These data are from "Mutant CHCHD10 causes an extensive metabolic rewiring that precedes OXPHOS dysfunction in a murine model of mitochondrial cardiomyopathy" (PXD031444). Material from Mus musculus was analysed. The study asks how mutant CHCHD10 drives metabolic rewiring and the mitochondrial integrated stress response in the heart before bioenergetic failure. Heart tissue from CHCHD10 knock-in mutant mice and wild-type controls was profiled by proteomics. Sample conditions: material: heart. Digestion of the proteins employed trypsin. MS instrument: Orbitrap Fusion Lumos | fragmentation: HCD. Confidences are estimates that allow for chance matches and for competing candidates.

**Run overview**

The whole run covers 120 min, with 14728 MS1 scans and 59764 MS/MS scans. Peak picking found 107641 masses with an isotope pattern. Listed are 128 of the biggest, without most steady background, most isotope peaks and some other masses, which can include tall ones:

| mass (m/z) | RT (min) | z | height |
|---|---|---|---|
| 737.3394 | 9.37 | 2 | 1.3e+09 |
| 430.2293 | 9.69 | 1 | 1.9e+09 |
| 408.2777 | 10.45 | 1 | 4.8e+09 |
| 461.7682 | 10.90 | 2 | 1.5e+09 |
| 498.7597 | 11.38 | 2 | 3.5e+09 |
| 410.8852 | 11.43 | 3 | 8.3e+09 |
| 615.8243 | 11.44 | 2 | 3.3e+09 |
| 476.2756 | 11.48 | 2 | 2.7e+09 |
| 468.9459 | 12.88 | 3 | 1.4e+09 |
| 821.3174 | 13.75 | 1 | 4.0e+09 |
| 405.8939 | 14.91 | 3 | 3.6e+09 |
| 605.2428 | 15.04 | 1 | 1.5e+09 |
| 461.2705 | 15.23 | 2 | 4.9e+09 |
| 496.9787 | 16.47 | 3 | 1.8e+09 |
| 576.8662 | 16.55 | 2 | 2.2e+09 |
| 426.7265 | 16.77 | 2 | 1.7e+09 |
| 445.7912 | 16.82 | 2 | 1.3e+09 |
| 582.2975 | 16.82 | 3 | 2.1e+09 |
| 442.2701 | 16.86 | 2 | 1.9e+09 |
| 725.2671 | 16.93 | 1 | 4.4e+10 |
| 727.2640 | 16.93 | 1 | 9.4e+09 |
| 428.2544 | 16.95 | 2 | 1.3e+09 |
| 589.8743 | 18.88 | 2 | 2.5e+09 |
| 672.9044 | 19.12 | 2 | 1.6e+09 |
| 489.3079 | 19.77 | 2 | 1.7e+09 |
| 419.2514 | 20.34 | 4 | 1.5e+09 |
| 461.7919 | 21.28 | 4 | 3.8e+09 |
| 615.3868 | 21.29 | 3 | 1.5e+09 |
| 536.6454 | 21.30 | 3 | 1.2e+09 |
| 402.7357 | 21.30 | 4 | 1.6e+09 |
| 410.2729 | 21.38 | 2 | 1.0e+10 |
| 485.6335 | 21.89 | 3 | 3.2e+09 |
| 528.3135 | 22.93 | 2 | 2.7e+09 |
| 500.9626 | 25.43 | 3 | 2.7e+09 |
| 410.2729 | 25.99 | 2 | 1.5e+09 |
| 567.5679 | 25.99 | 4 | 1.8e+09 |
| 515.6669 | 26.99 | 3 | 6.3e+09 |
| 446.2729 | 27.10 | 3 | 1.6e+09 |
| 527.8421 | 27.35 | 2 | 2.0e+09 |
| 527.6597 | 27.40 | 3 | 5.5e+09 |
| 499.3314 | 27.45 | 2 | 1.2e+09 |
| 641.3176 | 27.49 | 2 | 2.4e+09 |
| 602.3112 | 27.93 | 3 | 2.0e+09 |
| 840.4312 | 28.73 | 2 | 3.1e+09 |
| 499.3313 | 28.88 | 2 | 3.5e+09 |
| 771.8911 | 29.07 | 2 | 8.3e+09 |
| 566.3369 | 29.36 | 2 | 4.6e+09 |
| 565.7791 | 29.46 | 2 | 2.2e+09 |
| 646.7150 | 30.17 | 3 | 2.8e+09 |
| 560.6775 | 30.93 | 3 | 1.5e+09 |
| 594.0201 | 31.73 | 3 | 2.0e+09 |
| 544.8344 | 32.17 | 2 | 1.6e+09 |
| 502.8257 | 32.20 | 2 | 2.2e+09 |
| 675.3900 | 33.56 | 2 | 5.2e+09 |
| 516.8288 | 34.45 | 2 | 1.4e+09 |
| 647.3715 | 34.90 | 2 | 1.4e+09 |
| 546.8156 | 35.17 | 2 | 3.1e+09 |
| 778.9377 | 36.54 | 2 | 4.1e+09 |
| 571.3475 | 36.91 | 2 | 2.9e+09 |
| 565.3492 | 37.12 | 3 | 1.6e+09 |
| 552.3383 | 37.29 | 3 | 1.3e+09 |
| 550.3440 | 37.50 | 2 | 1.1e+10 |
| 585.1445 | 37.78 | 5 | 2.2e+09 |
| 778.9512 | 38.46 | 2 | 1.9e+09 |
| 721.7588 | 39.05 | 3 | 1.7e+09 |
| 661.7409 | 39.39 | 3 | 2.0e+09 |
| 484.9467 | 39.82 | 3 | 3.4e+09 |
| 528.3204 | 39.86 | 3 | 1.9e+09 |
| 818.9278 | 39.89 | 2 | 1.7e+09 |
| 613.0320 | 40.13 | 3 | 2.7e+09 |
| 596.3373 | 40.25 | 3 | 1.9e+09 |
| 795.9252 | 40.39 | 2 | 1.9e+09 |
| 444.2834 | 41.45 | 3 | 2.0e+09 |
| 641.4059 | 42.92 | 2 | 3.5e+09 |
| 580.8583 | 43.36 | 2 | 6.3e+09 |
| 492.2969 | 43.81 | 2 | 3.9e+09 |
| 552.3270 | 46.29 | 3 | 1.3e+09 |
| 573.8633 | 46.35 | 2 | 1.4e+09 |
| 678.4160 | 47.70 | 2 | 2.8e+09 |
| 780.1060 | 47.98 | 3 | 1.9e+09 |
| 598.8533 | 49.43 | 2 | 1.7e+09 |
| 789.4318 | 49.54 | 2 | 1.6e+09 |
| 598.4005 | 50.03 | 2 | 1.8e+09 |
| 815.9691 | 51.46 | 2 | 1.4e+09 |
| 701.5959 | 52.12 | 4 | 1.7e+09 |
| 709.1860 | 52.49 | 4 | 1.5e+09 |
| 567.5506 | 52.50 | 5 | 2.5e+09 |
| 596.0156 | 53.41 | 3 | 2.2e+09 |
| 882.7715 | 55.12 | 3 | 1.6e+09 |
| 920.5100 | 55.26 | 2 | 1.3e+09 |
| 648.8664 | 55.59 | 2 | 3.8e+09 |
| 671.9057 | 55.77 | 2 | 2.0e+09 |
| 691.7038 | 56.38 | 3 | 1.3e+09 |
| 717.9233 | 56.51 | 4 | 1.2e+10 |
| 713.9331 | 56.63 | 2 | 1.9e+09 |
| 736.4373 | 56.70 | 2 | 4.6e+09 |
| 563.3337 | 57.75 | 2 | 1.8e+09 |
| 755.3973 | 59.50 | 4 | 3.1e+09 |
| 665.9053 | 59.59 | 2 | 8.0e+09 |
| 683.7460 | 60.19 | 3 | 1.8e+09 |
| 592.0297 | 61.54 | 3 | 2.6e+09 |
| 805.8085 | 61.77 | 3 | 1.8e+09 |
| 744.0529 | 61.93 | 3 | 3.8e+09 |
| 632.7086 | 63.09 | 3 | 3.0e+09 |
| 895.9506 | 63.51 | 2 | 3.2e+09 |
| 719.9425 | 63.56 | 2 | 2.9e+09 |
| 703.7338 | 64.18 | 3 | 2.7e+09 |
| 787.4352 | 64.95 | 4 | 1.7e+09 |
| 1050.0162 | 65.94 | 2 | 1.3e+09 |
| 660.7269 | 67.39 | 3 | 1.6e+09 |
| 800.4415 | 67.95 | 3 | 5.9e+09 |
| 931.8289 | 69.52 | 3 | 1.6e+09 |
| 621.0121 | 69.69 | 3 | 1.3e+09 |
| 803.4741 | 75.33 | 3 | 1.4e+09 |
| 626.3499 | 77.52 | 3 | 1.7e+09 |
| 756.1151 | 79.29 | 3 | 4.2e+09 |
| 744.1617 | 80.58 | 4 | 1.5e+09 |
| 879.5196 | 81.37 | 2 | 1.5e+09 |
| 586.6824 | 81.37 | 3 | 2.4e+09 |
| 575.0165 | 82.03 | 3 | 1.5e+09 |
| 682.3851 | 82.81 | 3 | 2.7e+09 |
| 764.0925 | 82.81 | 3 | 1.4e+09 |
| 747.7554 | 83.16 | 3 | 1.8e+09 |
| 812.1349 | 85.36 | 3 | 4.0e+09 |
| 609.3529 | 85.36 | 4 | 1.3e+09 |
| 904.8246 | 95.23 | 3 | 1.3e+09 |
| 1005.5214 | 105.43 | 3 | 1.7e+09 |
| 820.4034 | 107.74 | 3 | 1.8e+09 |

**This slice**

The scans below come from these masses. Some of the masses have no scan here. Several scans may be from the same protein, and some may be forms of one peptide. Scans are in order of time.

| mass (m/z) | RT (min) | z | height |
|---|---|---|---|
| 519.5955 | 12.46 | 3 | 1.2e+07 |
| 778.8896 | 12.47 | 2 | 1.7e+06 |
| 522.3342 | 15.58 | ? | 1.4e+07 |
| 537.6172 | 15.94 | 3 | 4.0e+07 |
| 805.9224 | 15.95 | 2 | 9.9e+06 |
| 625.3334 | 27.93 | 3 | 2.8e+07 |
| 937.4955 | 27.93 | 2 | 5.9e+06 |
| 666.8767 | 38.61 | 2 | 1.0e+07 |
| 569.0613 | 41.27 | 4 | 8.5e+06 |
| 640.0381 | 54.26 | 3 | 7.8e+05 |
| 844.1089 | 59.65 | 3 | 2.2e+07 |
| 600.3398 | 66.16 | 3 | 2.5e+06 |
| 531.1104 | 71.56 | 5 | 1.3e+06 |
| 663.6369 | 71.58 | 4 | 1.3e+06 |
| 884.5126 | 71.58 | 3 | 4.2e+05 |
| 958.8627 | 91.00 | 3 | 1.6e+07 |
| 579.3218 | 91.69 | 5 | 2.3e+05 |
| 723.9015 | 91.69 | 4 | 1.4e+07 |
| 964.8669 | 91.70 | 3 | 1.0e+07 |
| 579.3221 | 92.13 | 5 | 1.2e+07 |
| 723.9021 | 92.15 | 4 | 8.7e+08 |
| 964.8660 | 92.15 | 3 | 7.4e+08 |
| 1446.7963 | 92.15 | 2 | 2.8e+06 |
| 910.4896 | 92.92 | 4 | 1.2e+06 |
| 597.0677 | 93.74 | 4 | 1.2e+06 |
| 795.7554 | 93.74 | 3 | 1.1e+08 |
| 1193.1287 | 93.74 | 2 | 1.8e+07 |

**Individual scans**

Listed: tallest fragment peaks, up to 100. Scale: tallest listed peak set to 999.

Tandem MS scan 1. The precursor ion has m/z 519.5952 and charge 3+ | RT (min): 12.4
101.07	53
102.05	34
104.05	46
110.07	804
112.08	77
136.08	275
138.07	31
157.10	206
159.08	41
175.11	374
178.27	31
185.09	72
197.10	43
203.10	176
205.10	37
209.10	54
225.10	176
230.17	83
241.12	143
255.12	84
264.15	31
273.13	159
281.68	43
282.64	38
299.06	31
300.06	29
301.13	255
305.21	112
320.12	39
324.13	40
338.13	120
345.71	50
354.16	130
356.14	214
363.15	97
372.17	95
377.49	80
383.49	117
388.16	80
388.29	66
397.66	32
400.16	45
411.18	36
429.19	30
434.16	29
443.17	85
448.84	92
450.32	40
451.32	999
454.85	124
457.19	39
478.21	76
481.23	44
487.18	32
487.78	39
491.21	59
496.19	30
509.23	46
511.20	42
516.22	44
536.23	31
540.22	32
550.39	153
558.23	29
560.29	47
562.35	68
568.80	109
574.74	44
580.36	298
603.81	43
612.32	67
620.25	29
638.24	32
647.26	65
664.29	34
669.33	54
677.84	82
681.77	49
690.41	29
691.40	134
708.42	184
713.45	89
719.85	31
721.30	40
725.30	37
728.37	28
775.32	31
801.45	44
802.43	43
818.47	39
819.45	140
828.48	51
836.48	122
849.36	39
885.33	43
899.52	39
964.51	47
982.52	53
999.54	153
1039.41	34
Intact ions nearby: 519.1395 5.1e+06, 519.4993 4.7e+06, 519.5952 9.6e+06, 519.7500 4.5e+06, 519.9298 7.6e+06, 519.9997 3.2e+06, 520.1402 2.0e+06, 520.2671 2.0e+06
Marked peaks: 451.32 [y1+ +K[TMTpro]]; 580.36 [y2+ +E]; 708.42 [y3+ +Q]; 836.48 [y4+ +Q]; 999.54 [y5+ +Y]; 568.80 [y6++ +H]; 612.32 [y7++ +S]; 677.84 [y8++ +M]; 728.37 [y9++ +T]; 203.10 [b2+ +TT]; 558.23 [b5+ +MSH]; 721.30 [b6+ +Y]; 849.36 [b7+ +Q]; 562.35 [y2-H2O+]; 281.68 [y2-H2O++]; 690.41 [y3-H2O+]; 691.40 [y3-NH3+]; 345.71 [y3-H2O++]; 818.47 [y4-H2O+]; 819.45 [y4-NH3+]; 982.52 [y5-NH3+]; 560.29 [y6-NH3++]; 603.81 [y7-NH3++]; 669.33 [y8-NH3++]; 719.85 [y9-NH3++]; 185.09 [b2-H2O+]; 540.22 [b5-H2O+]; 175.11 [a2+]; 197.10 [internal SH-CO]; 225.10 [internal SH]; 273.13 [internal HY-CO]; 301.13 [internal HY]; 338.13 [internal MSH-H2O]; 356.14 [internal MSH]; 388.16 [internal SHY]; 429.19 [internal HYQ]; 457.19 [internal TMSH]; 516.22 [internal SHYQ]; 101.07 [Imm-Q]; 102.05 [Imm-E]; 104.05 [Imm-M]; 110.07 [Imm-H]; 136.08 [Imm-Y]; 305.21 [tag ion]
Candidate: TTMSHYQQEK[TMTpro] - very strong, 99%

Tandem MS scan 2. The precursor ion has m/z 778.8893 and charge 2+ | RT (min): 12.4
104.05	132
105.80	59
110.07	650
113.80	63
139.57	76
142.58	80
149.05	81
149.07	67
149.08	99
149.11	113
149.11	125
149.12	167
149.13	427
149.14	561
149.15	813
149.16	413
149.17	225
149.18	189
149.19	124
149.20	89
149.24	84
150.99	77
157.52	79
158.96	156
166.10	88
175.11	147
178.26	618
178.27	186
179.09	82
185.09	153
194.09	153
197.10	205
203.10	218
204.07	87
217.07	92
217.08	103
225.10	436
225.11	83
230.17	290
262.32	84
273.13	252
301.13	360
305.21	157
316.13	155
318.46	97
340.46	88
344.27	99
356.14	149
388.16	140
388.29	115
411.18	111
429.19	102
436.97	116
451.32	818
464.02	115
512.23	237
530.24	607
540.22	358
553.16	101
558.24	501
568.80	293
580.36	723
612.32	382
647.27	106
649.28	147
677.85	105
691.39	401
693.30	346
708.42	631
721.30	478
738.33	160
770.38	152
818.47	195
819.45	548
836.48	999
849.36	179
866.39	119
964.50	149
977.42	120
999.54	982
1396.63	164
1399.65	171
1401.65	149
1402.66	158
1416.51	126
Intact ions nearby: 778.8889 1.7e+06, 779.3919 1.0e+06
Same neutral mass as scan 1, in a different charge state and at about the same time. The peaks in common include that scan's y1+, y2+, y3+, y4+, y5+, y6++, y7++ and y8++.
Marked peaks: 451.32 [y1+ +K[TMTpro]]; 580.36 [y2+ +E]; 708.42 [y3+ +Q]; 836.48 [y4+ +Q]; 999.54 [y5+ +Y]; 568.80 [y6++ +H]; 612.32 [y7++ +S]; 677.85 [y8++ +M]; 203.10 [b2+ +TT]; 558.24 [b5+ +MSH]; 721.30 [b6+ +Y]; 849.36 [b7+ +Q]; 977.42 [b8+ +Q]; 691.39 [y3-NH3+]; 818.47 [y4-H2O+]; 819.45 [y4-NH3+]; 185.09 [b2-H2O+]; 316.13 [b3-H2O+]; 540.22 [b5-H2O+]; 175.11 [a2+]; 530.24 [a5+]; 693.30 [a6+]; 770.38 [prec-NH3++]; 197.10 [internal SH-CO]; 225.10 [internal SH]; 273.13 [internal HY-CO]; 301.13 [internal HY]; 356.14 [internal MSH]; 388.16 [internal SHY]; 429.19 [internal HYQ]; 104.05 [Imm-M]; 110.07 [Imm-H]; 305.21 [tag ion]
Candidate: TTMSHYQQEK[TMTpro] - very strong, 99%

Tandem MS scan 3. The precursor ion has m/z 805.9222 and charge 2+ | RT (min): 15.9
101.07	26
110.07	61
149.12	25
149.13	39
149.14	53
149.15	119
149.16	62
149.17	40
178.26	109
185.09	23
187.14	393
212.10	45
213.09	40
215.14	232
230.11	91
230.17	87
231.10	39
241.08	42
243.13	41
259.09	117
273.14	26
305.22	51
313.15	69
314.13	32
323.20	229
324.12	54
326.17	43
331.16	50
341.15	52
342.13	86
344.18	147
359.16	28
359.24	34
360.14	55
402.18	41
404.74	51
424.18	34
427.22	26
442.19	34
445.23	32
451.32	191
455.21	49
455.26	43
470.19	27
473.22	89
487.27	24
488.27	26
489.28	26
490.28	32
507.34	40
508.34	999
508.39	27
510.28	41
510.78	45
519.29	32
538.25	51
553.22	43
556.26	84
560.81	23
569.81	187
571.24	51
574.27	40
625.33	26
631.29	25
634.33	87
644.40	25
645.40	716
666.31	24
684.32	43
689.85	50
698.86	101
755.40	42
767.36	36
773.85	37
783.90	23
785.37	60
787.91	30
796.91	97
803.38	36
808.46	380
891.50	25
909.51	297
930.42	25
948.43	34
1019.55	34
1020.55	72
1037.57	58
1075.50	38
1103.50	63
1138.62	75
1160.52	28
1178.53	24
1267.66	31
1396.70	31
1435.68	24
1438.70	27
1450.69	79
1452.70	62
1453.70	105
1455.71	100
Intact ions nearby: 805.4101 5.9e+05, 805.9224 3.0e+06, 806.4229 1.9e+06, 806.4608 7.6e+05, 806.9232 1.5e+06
Marked peaks: 451.32 [y1+ +K[TMTpro]]; 508.34 [y2+ +G]; 645.40 [y3+ +H]; 808.46 [y4+ +Y]; 909.51 [y5+ +T]; 455.26 [y5++]; 1037.57 [y6+ +Q]; 519.29 [y6++]; 1138.62 [y7+ +T]; 569.81 [y7++]; 1267.66 [y8+ +E]; 634.33 [y8++]; 1396.70 [y9+ +E]; 698.86 [y9++]; 755.40 [y10++ +L]; 215.14 [b2+ +TL]; 344.18 [b3+ +E]; 473.22 [b4+ +E]; 574.27 [b5+ +T]; 803.38 [b7+ +QT]; 1103.50 [b9+ +YH]; 1160.52 [b10+ +G]; 891.50 [y5-H2O+]; 1019.55 [y6-H2O+]; 1020.55 [y6-NH3+]; 510.28 [y6-H2O++]; 510.78 [y6-NH3++]; 560.81 [y7-H2O++]; 625.33 [y8-H2O++]; 689.85 [y9-H2O++]; 326.17 [b3-H2O+]; 455.21 [b4-H2O+]; 556.26 [b5-H2O+]; 684.32 [b6-H2O+]; 785.37 [b7-H2O+]; 948.43 [b8-H2O+]; 187.14 [a2+]; 445.23 [a4+]; 1075.50 [a9+]; 796.91 [prec-H2O++]; 212.10 [internal TQ-H2O]; 213.09 [internal ET-H2O]; 230.11 [internal TQ]; 231.10 [internal ET]; 241.08 [internal EE-H2O]; 243.13 [internal LE]; 259.09 [internal EE]; 313.15 [internal TQT-H2O]; 331.16 [internal TQT]; 341.15 [internal ETQ-H2O]; 342.13 [internal EET-H2O]; 359.16 [internal ETQ]; 360.14 [internal EET]; 402.18 [internal TYH]; 101.07 [Imm-Q]; 110.07 [Imm-H]; 305.22 [tag ion]
Candidate: TLEETQTYHGK[TMTpro] - very strong, 99%

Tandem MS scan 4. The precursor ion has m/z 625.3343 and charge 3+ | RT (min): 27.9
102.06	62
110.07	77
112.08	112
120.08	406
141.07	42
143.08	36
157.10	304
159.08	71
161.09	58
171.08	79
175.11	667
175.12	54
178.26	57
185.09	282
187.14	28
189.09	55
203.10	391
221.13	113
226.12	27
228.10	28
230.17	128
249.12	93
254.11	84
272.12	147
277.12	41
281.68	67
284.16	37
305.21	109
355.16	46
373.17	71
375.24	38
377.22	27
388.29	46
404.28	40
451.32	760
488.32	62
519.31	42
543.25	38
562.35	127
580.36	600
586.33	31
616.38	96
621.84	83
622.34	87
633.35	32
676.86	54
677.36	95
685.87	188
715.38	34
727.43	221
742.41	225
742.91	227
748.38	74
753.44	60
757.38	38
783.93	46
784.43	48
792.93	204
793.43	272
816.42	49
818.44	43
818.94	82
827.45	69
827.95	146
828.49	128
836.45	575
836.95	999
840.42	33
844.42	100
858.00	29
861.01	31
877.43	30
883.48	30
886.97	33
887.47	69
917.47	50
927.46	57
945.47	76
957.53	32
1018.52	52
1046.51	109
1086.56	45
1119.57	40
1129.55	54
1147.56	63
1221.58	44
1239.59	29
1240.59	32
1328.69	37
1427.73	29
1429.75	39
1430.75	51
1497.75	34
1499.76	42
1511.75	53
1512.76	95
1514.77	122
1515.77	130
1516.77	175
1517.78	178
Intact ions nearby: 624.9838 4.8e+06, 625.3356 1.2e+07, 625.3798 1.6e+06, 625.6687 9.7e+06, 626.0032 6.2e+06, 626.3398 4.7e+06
Marked peaks: 451.32 [y1+ +K[TMTpro]]; 580.36 [y2+ +E]; 727.43 [y3+ +F]; 828.49 [y4+ +T]; 957.53 [y5+ +E]; 1086.56 [y6+ +E]; 621.84 [y7++ +R]; 685.87 [y8++ +Q]; 742.41 [y9++ +L]; 792.93 [y10++ +T]; 836.45 [y11++ +S]; 886.97 [y12++ +T]; 203.10 [b2+ +TT]; 917.47 [b8+]; 1046.51 [b9+ +E]; 1147.56 [b10+ +T]; 562.35 [y2-H2O+]; 281.68 [y2-H2O++]; 676.86 [y8-H2O++]; 677.36 [y8-NH3++]; 783.93 [y10-H2O++]; 827.45 [y11-H2O++]; 185.09 [b2-H2O+]; 272.12 [b3-H2O+]; 373.17 [b4-H2O+]; 1129.55 [b10-H2O+]; 175.11 [a2+]; 1018.52 [a9+]; 1119.57 [a10+]; 161.09 [internal TS-CO]; 171.08 [internal TS-H2O]; 189.09 [internal TS]; 221.13 [internal TF-CO]; 249.12 [internal TF]; 277.12 [internal FE]; 543.25 [internal QREE]; 102.06 [Imm-E]; 120.08 [Imm-F]; 305.21 [tag ion]; 622.34 [y7++ 13C]; 742.91 [y9++ 13C]; 784.43 [y10-H2O++ 13C]; 793.43 [y10++ 13C]; 836.95 [y11++ 13C]; 887.47 [y12++ 13C]
Candidate: TTSTLQREETFEK[TMTpro] - very strong, 99%

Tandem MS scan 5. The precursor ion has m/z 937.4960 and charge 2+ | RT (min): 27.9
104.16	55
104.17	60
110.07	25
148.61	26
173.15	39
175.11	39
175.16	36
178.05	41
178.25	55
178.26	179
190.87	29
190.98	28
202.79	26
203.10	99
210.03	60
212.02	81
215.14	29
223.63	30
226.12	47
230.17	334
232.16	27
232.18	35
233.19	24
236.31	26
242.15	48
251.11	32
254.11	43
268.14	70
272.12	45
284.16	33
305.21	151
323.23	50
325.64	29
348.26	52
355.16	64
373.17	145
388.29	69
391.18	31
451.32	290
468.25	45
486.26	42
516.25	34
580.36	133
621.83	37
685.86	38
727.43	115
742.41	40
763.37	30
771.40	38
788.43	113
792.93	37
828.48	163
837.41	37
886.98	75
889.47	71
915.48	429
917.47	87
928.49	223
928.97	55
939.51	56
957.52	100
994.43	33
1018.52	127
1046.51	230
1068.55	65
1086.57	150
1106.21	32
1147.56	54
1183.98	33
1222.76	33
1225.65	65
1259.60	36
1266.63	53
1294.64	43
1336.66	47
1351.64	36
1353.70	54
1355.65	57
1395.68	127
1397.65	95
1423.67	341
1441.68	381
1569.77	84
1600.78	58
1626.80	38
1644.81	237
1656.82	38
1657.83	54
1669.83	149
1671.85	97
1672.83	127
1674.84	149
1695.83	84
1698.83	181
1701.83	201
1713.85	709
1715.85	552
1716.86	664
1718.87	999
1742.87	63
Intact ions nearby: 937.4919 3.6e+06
The same neutral mass as scan 4, at another charge and at about the same time. The peaks in common include that scan's y4+, y5+, y6+, y7++, y8++, y9++, y10++ and y12++.
Marked peaks: 451.32 [y1+ +K[TMTpro]]; 580.36 [y2+ +E]; 727.43 [y3+ +F]; 828.48 [y4+ +T]; 957.52 [y5+ +E]; 1086.57 [y6+ +E]; 621.83 [y7++ +R]; 685.86 [y8++ +Q]; 742.41 [y9++ +L]; 792.93 [y10++ +T]; 886.98 [y12++ +TS]; 203.10 [b2+ +TT]; 391.18 [b4+ +ST]; 788.43 [b7+ +LQR]; 917.47 [b8+ +E]; 1046.51 [b9+ +E]; 1147.56 [b10+ +T]; 1294.64 [b11+ +F]; 1423.67 [b12+ +E]; 939.51 [y5-H2O+]; 1068.55 [y6-H2O+]; 1225.65 [y7-NH3+]; 1353.70 [y8-NH3+]; 272.12 [b3-H2O+]; 373.17 [b4-H2O+]; 486.26 [b5-H2O+]; 771.40 [b7-NH3+]; 175.11 [a2+]; 889.47 [a8+]; 1018.52 [a9+]; 1266.63 [a11+]; 1395.68 [a12+]; 928.49 [prec-H2O++]; 305.21 [tag ion]
Candidate: TTSTLQREETFEK[TMTpro] - very strong, 99%

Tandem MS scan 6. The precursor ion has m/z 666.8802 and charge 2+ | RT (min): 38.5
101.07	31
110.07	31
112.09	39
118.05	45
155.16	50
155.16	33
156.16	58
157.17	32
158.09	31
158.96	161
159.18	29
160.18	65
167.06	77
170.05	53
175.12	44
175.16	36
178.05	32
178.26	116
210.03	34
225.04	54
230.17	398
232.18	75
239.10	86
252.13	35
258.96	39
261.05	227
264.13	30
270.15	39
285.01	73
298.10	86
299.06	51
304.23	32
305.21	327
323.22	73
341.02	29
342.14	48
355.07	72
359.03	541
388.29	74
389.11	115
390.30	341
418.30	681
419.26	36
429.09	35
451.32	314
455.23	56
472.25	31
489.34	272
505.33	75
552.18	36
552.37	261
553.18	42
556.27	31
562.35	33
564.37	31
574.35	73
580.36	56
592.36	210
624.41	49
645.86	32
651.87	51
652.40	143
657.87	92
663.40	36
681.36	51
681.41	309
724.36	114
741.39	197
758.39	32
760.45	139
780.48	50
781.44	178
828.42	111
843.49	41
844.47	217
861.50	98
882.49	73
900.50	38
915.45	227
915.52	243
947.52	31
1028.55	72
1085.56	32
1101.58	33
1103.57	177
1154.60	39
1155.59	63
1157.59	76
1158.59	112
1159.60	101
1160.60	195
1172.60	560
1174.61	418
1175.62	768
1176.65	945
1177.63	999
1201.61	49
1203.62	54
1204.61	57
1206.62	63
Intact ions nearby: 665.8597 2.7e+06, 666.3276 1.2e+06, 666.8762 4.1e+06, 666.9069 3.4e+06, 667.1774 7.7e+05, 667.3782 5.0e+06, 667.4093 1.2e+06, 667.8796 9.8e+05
Marked peaks: 175.12 [y1+ +R]; 472.25 [y4+ +LN[Ammonia-loss]S]; 741.39 [y7+ +PAT]; 828.42 [y8+ +S]; 915.45 [y9+ +S]; 418.30 [b1+ +[TMTpro]-L]; 505.33 [b2+ +S]; 592.36 [b3+ +S]; 760.45 [b5+ +PA]; 861.50 [b6+ +T]; 158.09 [y1-NH3+]; 342.14 [y3-NH3+]; 455.23 [y4-NH3+]; 556.27 [y5-NH3+]; 724.36 [y7-NH3+]; 574.35 [b3-H2O+]; 843.49 [b6-H2O+]; 390.30 [a1+]; 564.37 [a3+]; 657.87 [prec-H2O++]; 112.09 [Imm-R-NH3]; 305.21 [tag ion]
Candidate: [TMTpro]-LSSPATLN[Ammonia-loss]SR - moderate, 70%

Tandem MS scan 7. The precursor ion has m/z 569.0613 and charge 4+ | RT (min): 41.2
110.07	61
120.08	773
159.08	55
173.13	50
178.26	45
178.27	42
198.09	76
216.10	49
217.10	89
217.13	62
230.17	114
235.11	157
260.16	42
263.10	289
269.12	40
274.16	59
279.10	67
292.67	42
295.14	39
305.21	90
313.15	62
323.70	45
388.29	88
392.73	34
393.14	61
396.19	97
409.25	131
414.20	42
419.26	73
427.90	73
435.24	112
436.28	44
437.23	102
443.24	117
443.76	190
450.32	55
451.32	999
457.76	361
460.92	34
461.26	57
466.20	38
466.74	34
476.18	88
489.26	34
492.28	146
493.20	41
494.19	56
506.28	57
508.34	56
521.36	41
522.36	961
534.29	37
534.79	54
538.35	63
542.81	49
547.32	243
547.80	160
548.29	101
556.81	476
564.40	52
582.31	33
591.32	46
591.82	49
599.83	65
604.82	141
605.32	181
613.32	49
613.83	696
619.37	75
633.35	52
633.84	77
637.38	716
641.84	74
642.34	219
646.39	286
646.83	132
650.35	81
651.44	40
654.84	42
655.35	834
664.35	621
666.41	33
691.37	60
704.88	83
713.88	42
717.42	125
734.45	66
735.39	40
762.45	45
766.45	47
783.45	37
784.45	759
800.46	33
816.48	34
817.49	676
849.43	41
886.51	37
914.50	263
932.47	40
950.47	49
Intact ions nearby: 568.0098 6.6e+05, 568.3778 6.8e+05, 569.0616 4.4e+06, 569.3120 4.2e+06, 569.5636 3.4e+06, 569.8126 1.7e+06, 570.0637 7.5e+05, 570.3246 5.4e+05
Marked peaks: 451.32 [y1+ +K[TMTpro]]; 522.36 [y2+ +A]; 637.38 [y3+ +D]; 784.45 [y4+ +F]; 392.73 [y4++]; 419.26 [b1+ +[TMTpro]-N]; 547.32 [b2+ +Q]; 646.39 [b3+ +V]; 717.42 [b4+ +A]; 619.37 [y3-H2O+]; 766.45 [y4-H2O+]; 295.14 [internal NPT-H2O]; 313.15 [internal NPT]; 414.20 [internal PTNT]; 120.08 [Imm-F]; 305.21 [tag ion]
Candidate: [TMTpro]-NQVAMNPTNTIFDAK[TMTpro] picked at isotope +1 - weak, 40%; [TMTpro]-NQVAMN[Deamidated]PTNTIFDAK[TMTpro] - very weak, 35%; [TMTpro]-NQVAMNPTN[Deamidated]TIFDAK[TMTpro] - very weak, 25%
Either deamidation, or the instrument picked a heavier isotope.

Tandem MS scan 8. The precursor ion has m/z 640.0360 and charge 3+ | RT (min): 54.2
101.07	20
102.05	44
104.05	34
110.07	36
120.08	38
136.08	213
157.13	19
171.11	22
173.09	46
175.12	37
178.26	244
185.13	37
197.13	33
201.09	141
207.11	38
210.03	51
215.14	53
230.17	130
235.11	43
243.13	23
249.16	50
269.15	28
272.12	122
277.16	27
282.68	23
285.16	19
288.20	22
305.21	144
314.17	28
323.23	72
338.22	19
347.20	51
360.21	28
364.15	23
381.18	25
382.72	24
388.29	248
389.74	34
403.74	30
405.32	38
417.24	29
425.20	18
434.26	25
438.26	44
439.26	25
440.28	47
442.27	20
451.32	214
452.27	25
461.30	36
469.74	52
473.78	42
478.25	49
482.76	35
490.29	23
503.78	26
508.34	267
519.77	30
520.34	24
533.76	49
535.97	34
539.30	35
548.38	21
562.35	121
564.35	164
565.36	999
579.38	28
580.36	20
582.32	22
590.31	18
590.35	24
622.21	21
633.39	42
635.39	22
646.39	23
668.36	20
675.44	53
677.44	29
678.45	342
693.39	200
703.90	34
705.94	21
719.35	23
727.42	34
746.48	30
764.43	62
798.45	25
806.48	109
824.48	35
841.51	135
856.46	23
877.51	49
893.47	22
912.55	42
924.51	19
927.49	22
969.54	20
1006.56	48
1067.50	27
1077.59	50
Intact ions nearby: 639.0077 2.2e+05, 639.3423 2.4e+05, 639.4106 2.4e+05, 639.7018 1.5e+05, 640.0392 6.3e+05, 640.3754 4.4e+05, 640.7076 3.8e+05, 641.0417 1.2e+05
Marked peaks: 451.32 [y1+ +K[TMTpro]]; 508.34 [y2+ +G]; 565.36 [y3+ +G]; 678.45 [y4+ +L]; 841.51 [y5+ +Y]; 912.55 [y6+ +A]; 564.35 [b2+ +MK[TMTpro]]; 282.68 [b2++]; 693.39 [b3+ +E]; 347.20 [b3++]; 806.48 [b4+ +I]; 403.74 [b4++]; 877.51 [b5+ +A]; 439.26 [b5++]; 1006.56 [b6+ +E]; 503.78 [b6++]; 1077.59 [b7+ +A]; 539.30 [b7++]; 824.48 [y5-NH3+]; 157.13 [internal IA-CO]; 171.11 [internal LG]; 173.09 [internal AE-CO]; 185.13 [internal IA]; 201.09 [internal AE]; 207.11 [internal AY-CO]; 215.14 [internal EI-CO]; 235.11 [internal AY]; 243.13 [internal EI]; 249.16 [internal YL-CO]; 272.12 [internal AEA]; 277.16 [internal YL]; 314.17 [internal EIA]; 364.15 [internal EAY]; 562.35 [internal K[TMTpro]E]; 675.44 [internal K[TMTpro]EI]; 746.48 [internal K[TMTpro]EIA]; 102.05 [Imm-E]; 104.05 [Imm-M]; 136.08 [Imm-Y]; 305.21 [tag ion]
Candidate: MK[TMTpro]EIAEAYLGGK[TMTpro] - very strong, 99%

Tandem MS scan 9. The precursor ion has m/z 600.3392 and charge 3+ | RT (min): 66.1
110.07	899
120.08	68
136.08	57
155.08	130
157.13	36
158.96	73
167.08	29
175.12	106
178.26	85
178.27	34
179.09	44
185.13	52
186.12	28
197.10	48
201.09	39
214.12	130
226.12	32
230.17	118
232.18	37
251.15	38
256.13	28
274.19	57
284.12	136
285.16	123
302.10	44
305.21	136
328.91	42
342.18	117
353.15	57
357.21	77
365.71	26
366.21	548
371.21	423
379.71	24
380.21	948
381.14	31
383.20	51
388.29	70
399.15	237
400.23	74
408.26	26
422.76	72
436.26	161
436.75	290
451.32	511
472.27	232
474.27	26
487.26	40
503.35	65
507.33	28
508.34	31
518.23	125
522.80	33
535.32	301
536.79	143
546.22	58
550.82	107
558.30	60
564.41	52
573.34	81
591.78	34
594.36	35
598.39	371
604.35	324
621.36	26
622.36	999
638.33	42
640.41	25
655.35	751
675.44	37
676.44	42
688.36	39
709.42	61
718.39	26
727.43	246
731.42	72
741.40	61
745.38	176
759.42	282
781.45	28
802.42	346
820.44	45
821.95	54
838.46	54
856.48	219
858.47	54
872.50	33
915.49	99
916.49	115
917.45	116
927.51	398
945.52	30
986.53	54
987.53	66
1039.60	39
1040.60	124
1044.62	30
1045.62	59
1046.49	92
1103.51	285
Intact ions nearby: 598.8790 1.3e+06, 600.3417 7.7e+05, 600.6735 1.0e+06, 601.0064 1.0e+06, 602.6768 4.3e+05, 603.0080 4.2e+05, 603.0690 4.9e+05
Marked peaks: 451.32 [y1+ +K[TMTpro]]; 598.39 [y2+ +F]; 727.43 [y3+ +E]; 856.48 [y4+ +E]; 927.51 [y5+ +A]; 1040.60 [y6+ +L]; 436.26 [b1+ +[TMTpro]-M]; 535.32 [b2+ +V]; 622.36 [b3+ +S]; 759.42 [b4+ +H]; 380.21 [b4++]; 872.50 [b5+ +L]; 436.75 [b5++]; 472.27 [b6++ +A]; 536.79 [b7++ +E]; 709.42 [y3-H2O+]; 838.46 [y4-H2O+]; 604.35 [b3-H2O+]; 741.40 [b4-H2O+]; 371.21 [b4-H2O++]; 408.26 [a1+]; 507.33 [a2+]; 594.36 [a3+]; 731.42 [a4+]; 157.13 [internal LA-CO]; 185.13 [internal LA]; 201.09 [internal AE]; 251.15 [internal HL]; 110.07 [Imm-H]; 120.08 [Imm-F]; 305.21 [tag ion]
Candidate: [TMTpro]-MVSHLAEEFK[TMTpro] - very strong, 99%

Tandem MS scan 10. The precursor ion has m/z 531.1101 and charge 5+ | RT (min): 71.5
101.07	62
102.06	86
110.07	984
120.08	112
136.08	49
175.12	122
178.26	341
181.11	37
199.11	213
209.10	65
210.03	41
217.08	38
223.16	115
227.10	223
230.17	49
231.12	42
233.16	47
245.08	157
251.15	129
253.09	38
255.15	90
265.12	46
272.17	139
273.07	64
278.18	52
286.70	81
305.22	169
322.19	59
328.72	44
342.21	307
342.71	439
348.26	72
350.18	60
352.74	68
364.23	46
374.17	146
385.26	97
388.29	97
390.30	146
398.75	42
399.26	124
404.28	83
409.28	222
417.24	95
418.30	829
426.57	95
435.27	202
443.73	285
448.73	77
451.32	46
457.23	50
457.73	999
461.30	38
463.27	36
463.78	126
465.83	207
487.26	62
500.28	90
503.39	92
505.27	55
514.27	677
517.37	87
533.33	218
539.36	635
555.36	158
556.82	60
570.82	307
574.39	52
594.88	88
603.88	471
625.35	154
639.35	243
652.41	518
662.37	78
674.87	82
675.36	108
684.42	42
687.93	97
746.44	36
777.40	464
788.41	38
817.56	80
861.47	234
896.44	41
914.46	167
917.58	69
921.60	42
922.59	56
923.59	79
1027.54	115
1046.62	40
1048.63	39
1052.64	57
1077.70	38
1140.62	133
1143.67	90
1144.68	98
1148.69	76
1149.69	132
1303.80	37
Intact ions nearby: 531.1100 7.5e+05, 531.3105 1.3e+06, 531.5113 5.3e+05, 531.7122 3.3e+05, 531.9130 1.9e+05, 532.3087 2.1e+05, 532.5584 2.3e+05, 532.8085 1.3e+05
Marked peaks: 175.12 [y1+ +R]; 272.17 [y2+ +P]; 352.74 [y3++ +K[TMTpro]]; 817.56 [y4+ +I]; 409.28 [y4++]; 465.83 [y5++ +I]; 1077.70 [y6+ +F]; 539.36 [y6++]; 603.88 [y7++ +E]; 1303.80 [y8+ +P]; 652.41 [y8++]; 435.27 [y8+++]; 687.93 [y9++ +A]; 418.30 [b1+ +[TMTpro]-L]; 533.33 [b2+ +N[Deamidated]]; 662.37 [b3+ +E]; 777.40 [b4+ +D]; 914.46 [b5+ +H]; 457.73 [b5++]; 1027.54 [b6+ +L]; 514.27 [b6++]; 1140.62 [b7+ +L]; 570.82 [b7++]; 639.35 [b8++ +H]; 426.57 [b8+++]; 674.87 [b9++ +A]; 255.15 [y2-NH3+]; 594.88 [y7-H2O++]; 896.44 [b5-H2O+]; 448.73 [b5-H2O++]; 505.27 [b6-H2O++]; 390.30 [a1+]; 181.11 [internal HA-CO]; 199.11 [internal PE-CO]; 209.10 [internal HA]; 217.08 [internal N[Deamidated]E-CO]; 223.16 [internal HL-CO]; 227.10 [internal PE]; 245.08 [internal N[Deamidated]E]; 251.15 [internal HL]; 253.09 [internal DH]; 322.19 [internal LHA]; 364.23 [internal HLL]; 374.17 [internal PEF]; 487.26 [internal PEFI]; 102.06 [Imm-E]; 110.07 [Imm-H]; 120.08 [Imm-F]; 305.22 [tag ion]; 675.36 [b9++ 13C]
Candidate: [TMTpro]-LN[Deamidated]EDHLLHAPEFIIK[TMTpro]PR - very strong, 99%

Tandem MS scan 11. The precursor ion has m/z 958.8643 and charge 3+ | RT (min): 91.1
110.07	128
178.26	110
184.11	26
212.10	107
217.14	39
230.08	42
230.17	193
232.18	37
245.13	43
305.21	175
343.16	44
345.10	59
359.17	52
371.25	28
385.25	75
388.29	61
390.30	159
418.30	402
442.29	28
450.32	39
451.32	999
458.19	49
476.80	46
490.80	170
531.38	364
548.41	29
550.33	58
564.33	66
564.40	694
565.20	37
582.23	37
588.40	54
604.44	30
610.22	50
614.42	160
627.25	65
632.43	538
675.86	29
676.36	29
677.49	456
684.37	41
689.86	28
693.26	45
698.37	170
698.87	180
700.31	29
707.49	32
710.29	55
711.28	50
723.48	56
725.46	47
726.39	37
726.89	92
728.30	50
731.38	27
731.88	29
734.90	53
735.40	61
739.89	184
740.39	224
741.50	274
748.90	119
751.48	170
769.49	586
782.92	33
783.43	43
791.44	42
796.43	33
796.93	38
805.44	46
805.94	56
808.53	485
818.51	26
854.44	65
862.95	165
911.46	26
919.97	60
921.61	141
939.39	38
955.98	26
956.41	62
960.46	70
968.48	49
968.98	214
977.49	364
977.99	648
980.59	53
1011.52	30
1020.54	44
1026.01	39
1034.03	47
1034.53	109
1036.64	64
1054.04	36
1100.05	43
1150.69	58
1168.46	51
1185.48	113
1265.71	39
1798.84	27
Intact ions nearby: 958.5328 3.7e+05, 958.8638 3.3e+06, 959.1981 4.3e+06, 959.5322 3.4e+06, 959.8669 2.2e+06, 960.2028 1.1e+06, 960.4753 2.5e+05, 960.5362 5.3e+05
Marked peaks: 451.32 [y1+ +K[TMTpro]]; 564.40 [y2+ +I]; 677.49 [y3+ +L]; 808.53 [y4+ +M]; 921.61 [y5+ +I]; 1036.64 [y6+ +D]; 1150.69 [y7+ +N]; 1265.71 [y8+ +D]; 418.30 [b1+ +[TMTpro]-I]; 531.38 [b2+ +I]; 632.43 [b3+ +T]; 769.49 [b4+ +H]; 385.25 [b4++]; 980.59 [b6+ +PN]; 490.80 [b6++]; 564.33 [b7++ +F]; 698.37 [b10++ +NGN[Ammonia-loss]]; 748.90 [b11++ +T]; 805.44 [b12++ +L]; 862.95 [b13++ +D]; 919.97 [b14++ +N]; 977.49 [b15++ +D]; 1034.03 [b16++ +I]; 614.42 [b3-H2O+]; 751.48 [b4-H2O+]; 689.86 [b10-NH3++]; 739.89 [b11-H2O++]; 796.43 [b12-H2O++]; 854.44 [b13-NH3++]; 911.46 [b14-NH3++]; 968.48 [b15-H2O++]; 968.98 [b15-NH3++]; 390.30 [a1+]; 604.44 [a3+]; 741.50 [a4+]; 184.11 [internal PN-CO]; 212.10 [internal PN]; 217.14 [internal IM-CO]; 230.08 [internal DN]; 245.13 [internal IM]; 343.16 [internal LDN]; 345.10 [internal DND]; 359.17 [internal PNF]; 458.19 [internal LDND]; 627.25 [internal PNFNGN[Ammonia-loss]]; 110.07 [Imm-H]; 305.21 [tag ion]; 698.87 [b10++ 13C]; 740.39 [b11-H2O++ 13C]; 796.93 [b12-H2O++ 13C]; 805.94 [b12++ 13C]; 977.99 [b15++ 13C]; 1034.53 [b16++ 13C]
Candidate: [TMTpro]-IITHPNFNGN[Ammonia-loss]TLDNDIMLIK[TMTpro] - very weak, 35%; [TMTpro]-IITHPNFN[Ammonia-loss]GNTLDNDIMLIK[TMTpro] - very weak, 35%
Localization is not certain.

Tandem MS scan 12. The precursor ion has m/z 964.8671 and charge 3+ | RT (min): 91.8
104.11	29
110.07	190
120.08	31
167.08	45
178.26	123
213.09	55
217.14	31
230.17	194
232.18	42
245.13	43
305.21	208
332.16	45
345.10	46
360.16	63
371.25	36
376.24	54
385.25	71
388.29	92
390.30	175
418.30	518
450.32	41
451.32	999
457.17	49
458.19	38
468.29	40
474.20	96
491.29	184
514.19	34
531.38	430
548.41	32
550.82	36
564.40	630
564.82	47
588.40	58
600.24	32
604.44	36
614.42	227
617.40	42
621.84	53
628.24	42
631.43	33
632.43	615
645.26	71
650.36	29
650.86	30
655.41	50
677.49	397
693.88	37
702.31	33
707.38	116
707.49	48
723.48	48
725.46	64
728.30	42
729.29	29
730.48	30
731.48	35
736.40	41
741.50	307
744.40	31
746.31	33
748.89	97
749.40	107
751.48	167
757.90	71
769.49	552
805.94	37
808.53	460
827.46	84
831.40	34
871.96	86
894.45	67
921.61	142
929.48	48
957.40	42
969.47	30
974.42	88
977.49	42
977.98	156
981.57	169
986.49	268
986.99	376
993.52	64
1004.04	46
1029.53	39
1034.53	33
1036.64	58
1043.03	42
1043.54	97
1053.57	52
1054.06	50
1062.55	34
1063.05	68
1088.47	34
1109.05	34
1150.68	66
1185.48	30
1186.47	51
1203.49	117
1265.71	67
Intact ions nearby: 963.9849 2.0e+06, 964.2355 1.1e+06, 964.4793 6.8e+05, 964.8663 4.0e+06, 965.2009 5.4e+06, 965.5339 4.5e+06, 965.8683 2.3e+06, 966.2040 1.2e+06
Marked peaks: 451.32 [y1+ +K[TMTpro]]; 564.40 [y2+ +I]; 677.49 [y3+ +L]; 808.53 [y4+ +M]; 921.61 [y5+ +I]; 1036.64 [y6+ +D]; 1150.68 [y7+ +N]; 1265.71 [y8+ +D]; 1062.55 [y16++]; 418.30 [b1+ +[TMTpro]-I]; 531.38 [b2+ +I]; 632.43 [b3+ +T]; 769.49 [b4+ +H]; 385.25 [b4++]; 981.57 [b6+ +PN[Deamidated]]; 491.29 [b6++]; 564.82 [b7++ +F]; 621.84 [b8++ +N]; 650.36 [b9++ +G]; 707.38 [b10++ +N]; 757.90 [b11++ +T]; 871.96 [b13++ +LD]; 986.49 [b15++ +ND]; 1043.03 [b16++ +I]; 614.42 [b3-H2O+]; 751.48 [b4-H2O+]; 376.24 [b4-H2O++]; 748.89 [b11-H2O++]; 977.49 [b15-H2O++]; 977.98 [b15-NH3++]; 1034.53 [b16-NH3++]; 390.30 [a1+]; 604.44 [a3+]; 741.50 [a4+]; 213.09 [internal PN[Deamidated]]; 217.14 [internal IM-CO]; 245.13 [internal IM]; 345.10 [internal DND]; 360.16 [internal PN[Deamidated]F]; 458.19 [internal LDND]; 474.20 [internal PN[Deamidated]FN]; 645.26 [internal PN[Deamidated]FNGN]; 110.07 [Imm-H]; 120.08 [Imm-F]; 305.21 [tag ion]; 650.86 [b9++ 13C]; 749.40 [b11-H2O++ 13C]; 986.99 [b15++ 13C]; 1043.54 [b16++ 13C]; 1063.05 [y16++ 13C]
Candidate: [TMTpro]-IITHPN[Deamidated]FNGNTLDNDIMLIK[TMTpro] - very strong, 98%

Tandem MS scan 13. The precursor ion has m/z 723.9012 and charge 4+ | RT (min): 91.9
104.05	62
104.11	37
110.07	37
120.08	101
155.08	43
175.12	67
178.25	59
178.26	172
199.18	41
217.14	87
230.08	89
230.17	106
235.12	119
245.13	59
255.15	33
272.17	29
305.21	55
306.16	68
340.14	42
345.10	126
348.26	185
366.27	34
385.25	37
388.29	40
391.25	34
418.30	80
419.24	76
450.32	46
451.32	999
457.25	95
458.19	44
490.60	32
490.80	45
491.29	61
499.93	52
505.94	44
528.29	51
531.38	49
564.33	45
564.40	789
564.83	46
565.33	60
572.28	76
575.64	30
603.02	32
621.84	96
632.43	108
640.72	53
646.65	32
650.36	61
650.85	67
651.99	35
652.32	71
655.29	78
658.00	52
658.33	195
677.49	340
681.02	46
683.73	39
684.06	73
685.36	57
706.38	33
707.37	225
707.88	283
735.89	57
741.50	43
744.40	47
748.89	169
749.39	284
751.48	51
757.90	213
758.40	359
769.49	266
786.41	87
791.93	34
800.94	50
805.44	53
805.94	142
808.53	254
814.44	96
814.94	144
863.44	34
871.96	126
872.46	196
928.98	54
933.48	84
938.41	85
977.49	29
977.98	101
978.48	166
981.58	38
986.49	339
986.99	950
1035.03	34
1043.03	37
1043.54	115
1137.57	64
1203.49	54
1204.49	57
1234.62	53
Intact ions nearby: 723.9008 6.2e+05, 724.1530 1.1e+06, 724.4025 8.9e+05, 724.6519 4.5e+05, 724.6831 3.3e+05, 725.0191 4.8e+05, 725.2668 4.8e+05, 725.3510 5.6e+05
The same neutral mass as scan 12, at another charge and at about the same time. A modification may sit on another residue here, which would move the fragments between the two sites. Shared peaks include scan 12's b11++, b13++, b15++, b16++, y1+, y2+, y3+ and y4+.
Marked peaks: 451.32 [y1+ +K[TMTpro]]; 564.40 [y2+ +I]; 677.49 [y3+ +L]; 808.53 [y4+ +M]; 418.30 [b1+ +[TMTpro]-I]; 531.38 [b2+ +I]; 632.43 [b3+ +T]; 769.49 [b4+ +H]; 385.25 [b4++]; 490.80 [b6++ +PN]; 564.33 [b7++ +F]; 621.84 [b8++ +N[Deamidated]]; 650.36 [b9++ +G]; 707.37 [b10++ +N]; 757.90 [b11++ +T]; 814.44 [b12++ +L]; 871.96 [b13++ +D]; 928.98 [b14++ +N]; 986.49 [b15++ +D]; 1043.03 [b16++ +I]; 751.48 [b4-H2O+]; 748.89 [b11-H2O++]; 749.39 [b11-NH3++]; 805.44 [b12-H2O++]; 863.44 [b13-NH3++]; 977.49 [b15-H2O++]; 977.98 [b15-NH3++]; 741.50 [a4+]; 217.14 [internal IM-CO]; 230.08 [internal DN]; 235.12 [internal HP]; 245.13 [internal IM]; 345.10 [internal DND]; 458.19 [internal LDND]; 104.05 [Imm-M]; 110.07 [Imm-H]; 120.08 [Imm-F]; 305.21 [tag ion]; 564.83 [b7++ 13C]; 565.33 [b7++ 13C2]; 650.85 [b9++ 13C]; 707.88 [b10++ 13C]; 758.40 [b11++ 13C]; 814.94 [b12++ 13C]; 872.46 [b13++ 13C]; 978.48 [b15-NH3++ 13C]
Candidate: [TMTpro]-IITHPNFN[Deamidated]GNTLDNDIMLIK[TMTpro] - strong, 85%; [TMTpro]-IITHPN[Deamidated]FNGNTLDNDIMLIK[TMTpro] - very weak, 10%
Localization is not certain.

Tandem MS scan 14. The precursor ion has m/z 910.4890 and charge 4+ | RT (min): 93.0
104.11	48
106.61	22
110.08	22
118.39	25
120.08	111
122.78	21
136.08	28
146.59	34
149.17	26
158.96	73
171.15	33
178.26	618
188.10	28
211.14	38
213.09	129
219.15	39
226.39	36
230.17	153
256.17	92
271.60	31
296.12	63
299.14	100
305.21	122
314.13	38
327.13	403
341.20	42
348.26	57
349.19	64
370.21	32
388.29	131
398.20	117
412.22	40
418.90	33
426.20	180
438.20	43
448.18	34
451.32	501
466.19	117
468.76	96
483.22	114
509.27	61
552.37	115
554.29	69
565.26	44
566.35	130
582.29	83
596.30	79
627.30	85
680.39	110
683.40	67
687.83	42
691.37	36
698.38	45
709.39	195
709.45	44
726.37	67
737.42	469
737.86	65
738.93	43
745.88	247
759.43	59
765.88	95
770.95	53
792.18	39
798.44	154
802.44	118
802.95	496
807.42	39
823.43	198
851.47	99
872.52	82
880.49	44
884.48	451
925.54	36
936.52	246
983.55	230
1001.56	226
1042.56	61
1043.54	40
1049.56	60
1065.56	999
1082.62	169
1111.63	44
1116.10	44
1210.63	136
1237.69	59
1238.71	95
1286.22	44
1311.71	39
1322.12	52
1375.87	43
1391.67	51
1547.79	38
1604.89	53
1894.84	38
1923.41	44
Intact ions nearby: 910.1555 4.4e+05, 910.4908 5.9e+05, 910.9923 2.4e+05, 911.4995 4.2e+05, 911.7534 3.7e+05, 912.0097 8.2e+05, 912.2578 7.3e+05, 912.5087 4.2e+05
Marked peaks: 451.32 [y1+ +K[TMTpro]]; 552.37 [y2+ +T]; 683.40 [y3+ +M]; 798.44 [y4+ +D]; 1210.63 [y8+]; 880.49 [b5+]; 1043.54 [b6+ +Y]; 1604.89 [b8+ +K[TMTpro]E]; 802.95 [b8++]; 851.47 [b9++ +P]; 1042.56 [b13++]; 1116.10 [b14++ +F]; 120.08 [Imm-F]; 136.08 [Imm-Y]; 305.21 [tag ion]
Candidate: [TMTpro]-DIM[Oxidation]SIYK[TMTpro]EPPPGMFVVPDTVDMTK[TMTpro] - strong, 90%
Probable co-eluting peptide: [TMTpro]-GM[Oxidation]SLNLEPDNVGVVVFGNDK[TMTpro] (3+), giving 509.27 [b2+]; 566.35 [y2+]; 596.30 [b3+]; 680.39 [y3+]; 709.39 [b4+]; 737.42 [y4+]; 823.43 [b5+]; 884.48 [y5+]; 936.52 [b6+]; 983.55 [y6+]; 1065.56 [b7+]; 1082.62 [y7+]; 1238.71 [y9+]

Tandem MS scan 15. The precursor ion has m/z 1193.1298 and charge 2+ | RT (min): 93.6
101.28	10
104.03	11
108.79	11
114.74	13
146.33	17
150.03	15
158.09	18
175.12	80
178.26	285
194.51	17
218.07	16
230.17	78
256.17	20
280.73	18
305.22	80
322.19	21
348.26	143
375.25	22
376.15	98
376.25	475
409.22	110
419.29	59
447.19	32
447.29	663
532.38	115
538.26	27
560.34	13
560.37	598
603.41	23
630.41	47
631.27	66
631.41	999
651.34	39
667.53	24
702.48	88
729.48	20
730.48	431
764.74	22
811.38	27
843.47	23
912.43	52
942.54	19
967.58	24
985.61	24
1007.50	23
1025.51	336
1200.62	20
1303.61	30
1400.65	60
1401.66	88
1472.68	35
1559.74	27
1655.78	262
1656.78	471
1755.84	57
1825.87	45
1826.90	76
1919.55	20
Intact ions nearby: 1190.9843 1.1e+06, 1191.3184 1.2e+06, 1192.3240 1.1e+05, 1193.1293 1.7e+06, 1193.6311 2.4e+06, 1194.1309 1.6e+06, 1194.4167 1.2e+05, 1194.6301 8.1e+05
Marked peaks: 175.12 [y1+ +R]; 322.19 [y2+ +F]; 409.22 [y3+ +S]; 538.26 [y4+ +E]; 651.34 [y5+ +L]; 811.38 [y6+ +C[Carbamidomethyl]]; 912.43 [y7+ +T]; 1025.51 [y8+ +I]; 1303.61 [y10+ +YD]; 1400.65 [y11+ +P]; 1655.78 [y14+ +PSA]; 1825.87 [y16+ +AV]; 376.25 [b1+ +[TMTpro]-A]; 447.29 [b2+ +A]; 560.37 [b3+ +I]; 631.41 [b4+ +A]; 730.48 [b5+ +V]; 158.09 [y1-NH3+]; 1007.50 [y8-H2O+]; 967.58 [b8-H2O+]; 348.26 [a1+]; 419.29 [a2+]; 532.38 [a3+]; 603.41 [a4+]; 702.48 [a5+]; 256.17 [internal AIA]; 376.15 [internal PYD]; 447.19 [internal APYD]; 631.27 [internal PSAPYD]; 305.22 [tag ion]; 1656.78 [y14+ 13C]
Candidate: [TMTpro]-AAIAVPSAPYDITC[Carbamidomethyl]LESFR - very strong, 99%

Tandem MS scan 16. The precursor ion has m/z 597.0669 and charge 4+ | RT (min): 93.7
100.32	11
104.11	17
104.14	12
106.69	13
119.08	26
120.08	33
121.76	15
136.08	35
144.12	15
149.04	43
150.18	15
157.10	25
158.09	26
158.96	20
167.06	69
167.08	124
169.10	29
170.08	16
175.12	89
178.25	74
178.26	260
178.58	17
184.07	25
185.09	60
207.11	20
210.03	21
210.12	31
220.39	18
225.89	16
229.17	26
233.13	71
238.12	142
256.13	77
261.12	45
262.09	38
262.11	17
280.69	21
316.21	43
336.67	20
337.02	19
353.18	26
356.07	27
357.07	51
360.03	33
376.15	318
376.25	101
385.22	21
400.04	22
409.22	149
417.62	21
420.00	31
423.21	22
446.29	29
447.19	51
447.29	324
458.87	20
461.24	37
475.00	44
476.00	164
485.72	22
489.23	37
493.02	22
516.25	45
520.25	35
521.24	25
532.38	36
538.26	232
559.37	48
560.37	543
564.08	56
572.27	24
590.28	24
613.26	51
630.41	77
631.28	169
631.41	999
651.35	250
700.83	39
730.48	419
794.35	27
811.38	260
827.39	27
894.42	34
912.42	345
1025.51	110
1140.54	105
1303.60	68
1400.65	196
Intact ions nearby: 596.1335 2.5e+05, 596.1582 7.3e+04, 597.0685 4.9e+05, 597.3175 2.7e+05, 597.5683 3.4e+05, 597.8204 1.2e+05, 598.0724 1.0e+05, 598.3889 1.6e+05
The same neutral mass as scan 15, in a different charge state and at about the same time. Shared peaks include that scan's y3+, y4+, y5+, y6+, y7+, y8+, y10+ and y11+.
Marked peaks: 175.12 [y1+ +R]; 409.22 [y3+ +SF]; 538.26 [y4+ +E]; 651.35 [y5+ +L]; 811.38 [y6+ +C[Carbamidomethyl]]; 912.42 [y7+ +T]; 1025.51 [y8+ +I]; 1140.54 [y9+ +D]; 1303.60 [y10+ +Y]; 1400.65 [y11+ +P]; 700.83 [y11++]; 376.25 [b1+ +[TMTpro]-A]; 447.29 [b2+ +A]; 560.37 [b3+ +I]; 631.41 [b4+ +A]; 730.48 [b5+ +V]; 158.09 [y1-NH3+]; 520.25 [y4-H2O+]; 521.24 [y4-NH3+]; 261.12 [y4-NH3++]; 794.35 [y6-NH3+]; 894.42 [y7-H2O+]; 532.38 [a3+]; 157.10 [internal PS-CO]; 167.08 [internal PS-H2O]; 169.10 [internal AP]; 185.09 [internal PS]; 238.12 [internal PSA-H2O]; 256.13 [internal PSA]; 262.09 [internal TC[Carbamidomethyl]]; 353.18 [internal PSAP]; 376.15 [internal PYD]; 447.19 [internal APYD]; 489.23 [internal PYDI]; 516.25 [internal PSAPY]; 590.28 [internal PYDIT]; 631.28 [internal PSAPYD]; 120.08 [Imm-F]; 136.08 [Imm-Y]
Candidate: [TMTpro]-AAIAVPSAPYDITC[Carbamidomethyl]LESFR - very strong, 99%

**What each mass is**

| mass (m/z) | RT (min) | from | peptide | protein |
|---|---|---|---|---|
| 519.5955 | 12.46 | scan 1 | TTMSHYQQEK[TMTpro] | Myom1 |
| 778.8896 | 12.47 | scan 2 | TTMSHYQQEK[TMTpro] | Myom1 |
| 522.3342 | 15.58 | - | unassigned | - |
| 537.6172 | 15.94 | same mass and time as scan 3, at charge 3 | TLEETQTYHGK[TMTpro] | Myom1 |
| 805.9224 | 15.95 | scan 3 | TLEETQTYHGK[TMTpro] | Myom1 |
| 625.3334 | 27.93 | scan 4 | TTSTLQREETFEK[TMTpro] | Myom1 |
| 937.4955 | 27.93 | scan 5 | TTSTLQREETFEK[TMTpro] | Myom1 |
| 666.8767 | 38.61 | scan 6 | [TMTpro]-LSSPATLN[Ammonia-loss]SR (uncertain) | Trypsin (P00761) of Sus scrofa, a contaminant, if the peptide is right |
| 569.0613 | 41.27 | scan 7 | [TMTpro]-NQVAMNPTNTIFDAK[TMTpro] picked at isotope +1 (uncertain) | Hspa2 |
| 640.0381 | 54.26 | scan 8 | MK[TMTpro]EIAEAYLGGK[TMTpro] | Hspa2 |
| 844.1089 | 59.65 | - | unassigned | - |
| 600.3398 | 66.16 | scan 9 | [TMTpro]-MVSHLAEEFK[TMTpro] | Hspa2 |
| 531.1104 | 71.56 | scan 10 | [TMTpro]-LN[Deamidated]EDHLLHAPEFIIK[TMTpro]PR | Myom1 |
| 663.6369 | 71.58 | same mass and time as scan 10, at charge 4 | [TMTpro]-LN[Deamidated]EDHLLHAPEFIIK[TMTpro]PR | Myom1 |
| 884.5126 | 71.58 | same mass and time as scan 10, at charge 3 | [TMTpro]-LN[Deamidated]EDHLLHAPEFIIK[TMTpro]PR | Myom1 |
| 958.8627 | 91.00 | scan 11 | [TMTpro]-IITHPNFNGN[Ammonia-loss]TLDNDIMLIK[TMTpro] (only a guess) | Trypsin (P00761) of Sus scrofa, a contaminant, if the peptide is right |
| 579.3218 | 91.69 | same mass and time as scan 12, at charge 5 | [TMTpro]-IITHPN[Deamidated]FNGNTLDNDIMLIK[TMTpro] | Trypsin (P00761) of Sus scrofa, a contaminant |
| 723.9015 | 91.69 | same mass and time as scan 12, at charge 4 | [TMTpro]-IITHPN[Deamidated]FNGNTLDNDIMLIK[TMTpro] | Trypsin (P00761) of Sus scrofa, a contaminant |
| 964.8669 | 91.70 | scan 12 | [TMTpro]-IITHPN[Deamidated]FNGNTLDNDIMLIK[TMTpro] | Trypsin (P00761) of Sus scrofa, a contaminant |
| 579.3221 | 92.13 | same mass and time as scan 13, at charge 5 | [TMTpro]-IITHPNFN[Deamidated]GNTLDNDIMLIK[TMTpro] (site uncertain) | Trypsin (P00761) of Sus scrofa, a contaminant |
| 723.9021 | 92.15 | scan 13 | [TMTpro]-IITHPNFN[Deamidated]GNTLDNDIMLIK[TMTpro] (site uncertain) | Trypsin (P00761) of Sus scrofa, a contaminant |
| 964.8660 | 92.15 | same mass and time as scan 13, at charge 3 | [TMTpro]-IITHPNFN[Deamidated]GNTLDNDIMLIK[TMTpro] (site uncertain) | Trypsin (P00761) of Sus scrofa, a contaminant |
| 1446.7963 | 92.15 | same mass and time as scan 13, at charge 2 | [TMTpro]-IITHPNFN[Deamidated]GNTLDNDIMLIK[TMTpro] (site uncertain) | Trypsin (P00761) of Sus scrofa, a contaminant |
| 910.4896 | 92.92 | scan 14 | [TMTpro]-DIM[Oxidation]SIYK[TMTpro]EPPPGMFVVPDTVDMTK[TMTpro] | Ube2z |
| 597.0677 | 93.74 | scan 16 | [TMTpro]-AAIAVPSAPYDITC[Carbamidomethyl]LESFR | a variant or close relative of Myom1 |
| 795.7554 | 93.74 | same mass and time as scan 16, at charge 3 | [TMTpro]-AAIAVPSAPYDITC[Carbamidomethyl]LESFR | a variant or close relative of Myom1 |
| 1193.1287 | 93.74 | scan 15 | [TMTpro]-AAIAVPSAPYDITC[Carbamidomethyl]LESFR | a variant or close relative of Myom1 |

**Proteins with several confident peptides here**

- Scans 1, 2, 3, 4, 5, 10, 15 and 16: 5 peptides of Myomesin-1 (Myom1, Q62234) or of its close relatives.
- Scans 7, 8 and 9: 3 peptides of Heat shock-related 70 kDa protein 2 (Hspa2, P17156). These scans cover residues 58-72, 128-139 and 240-249 of its 633 residues.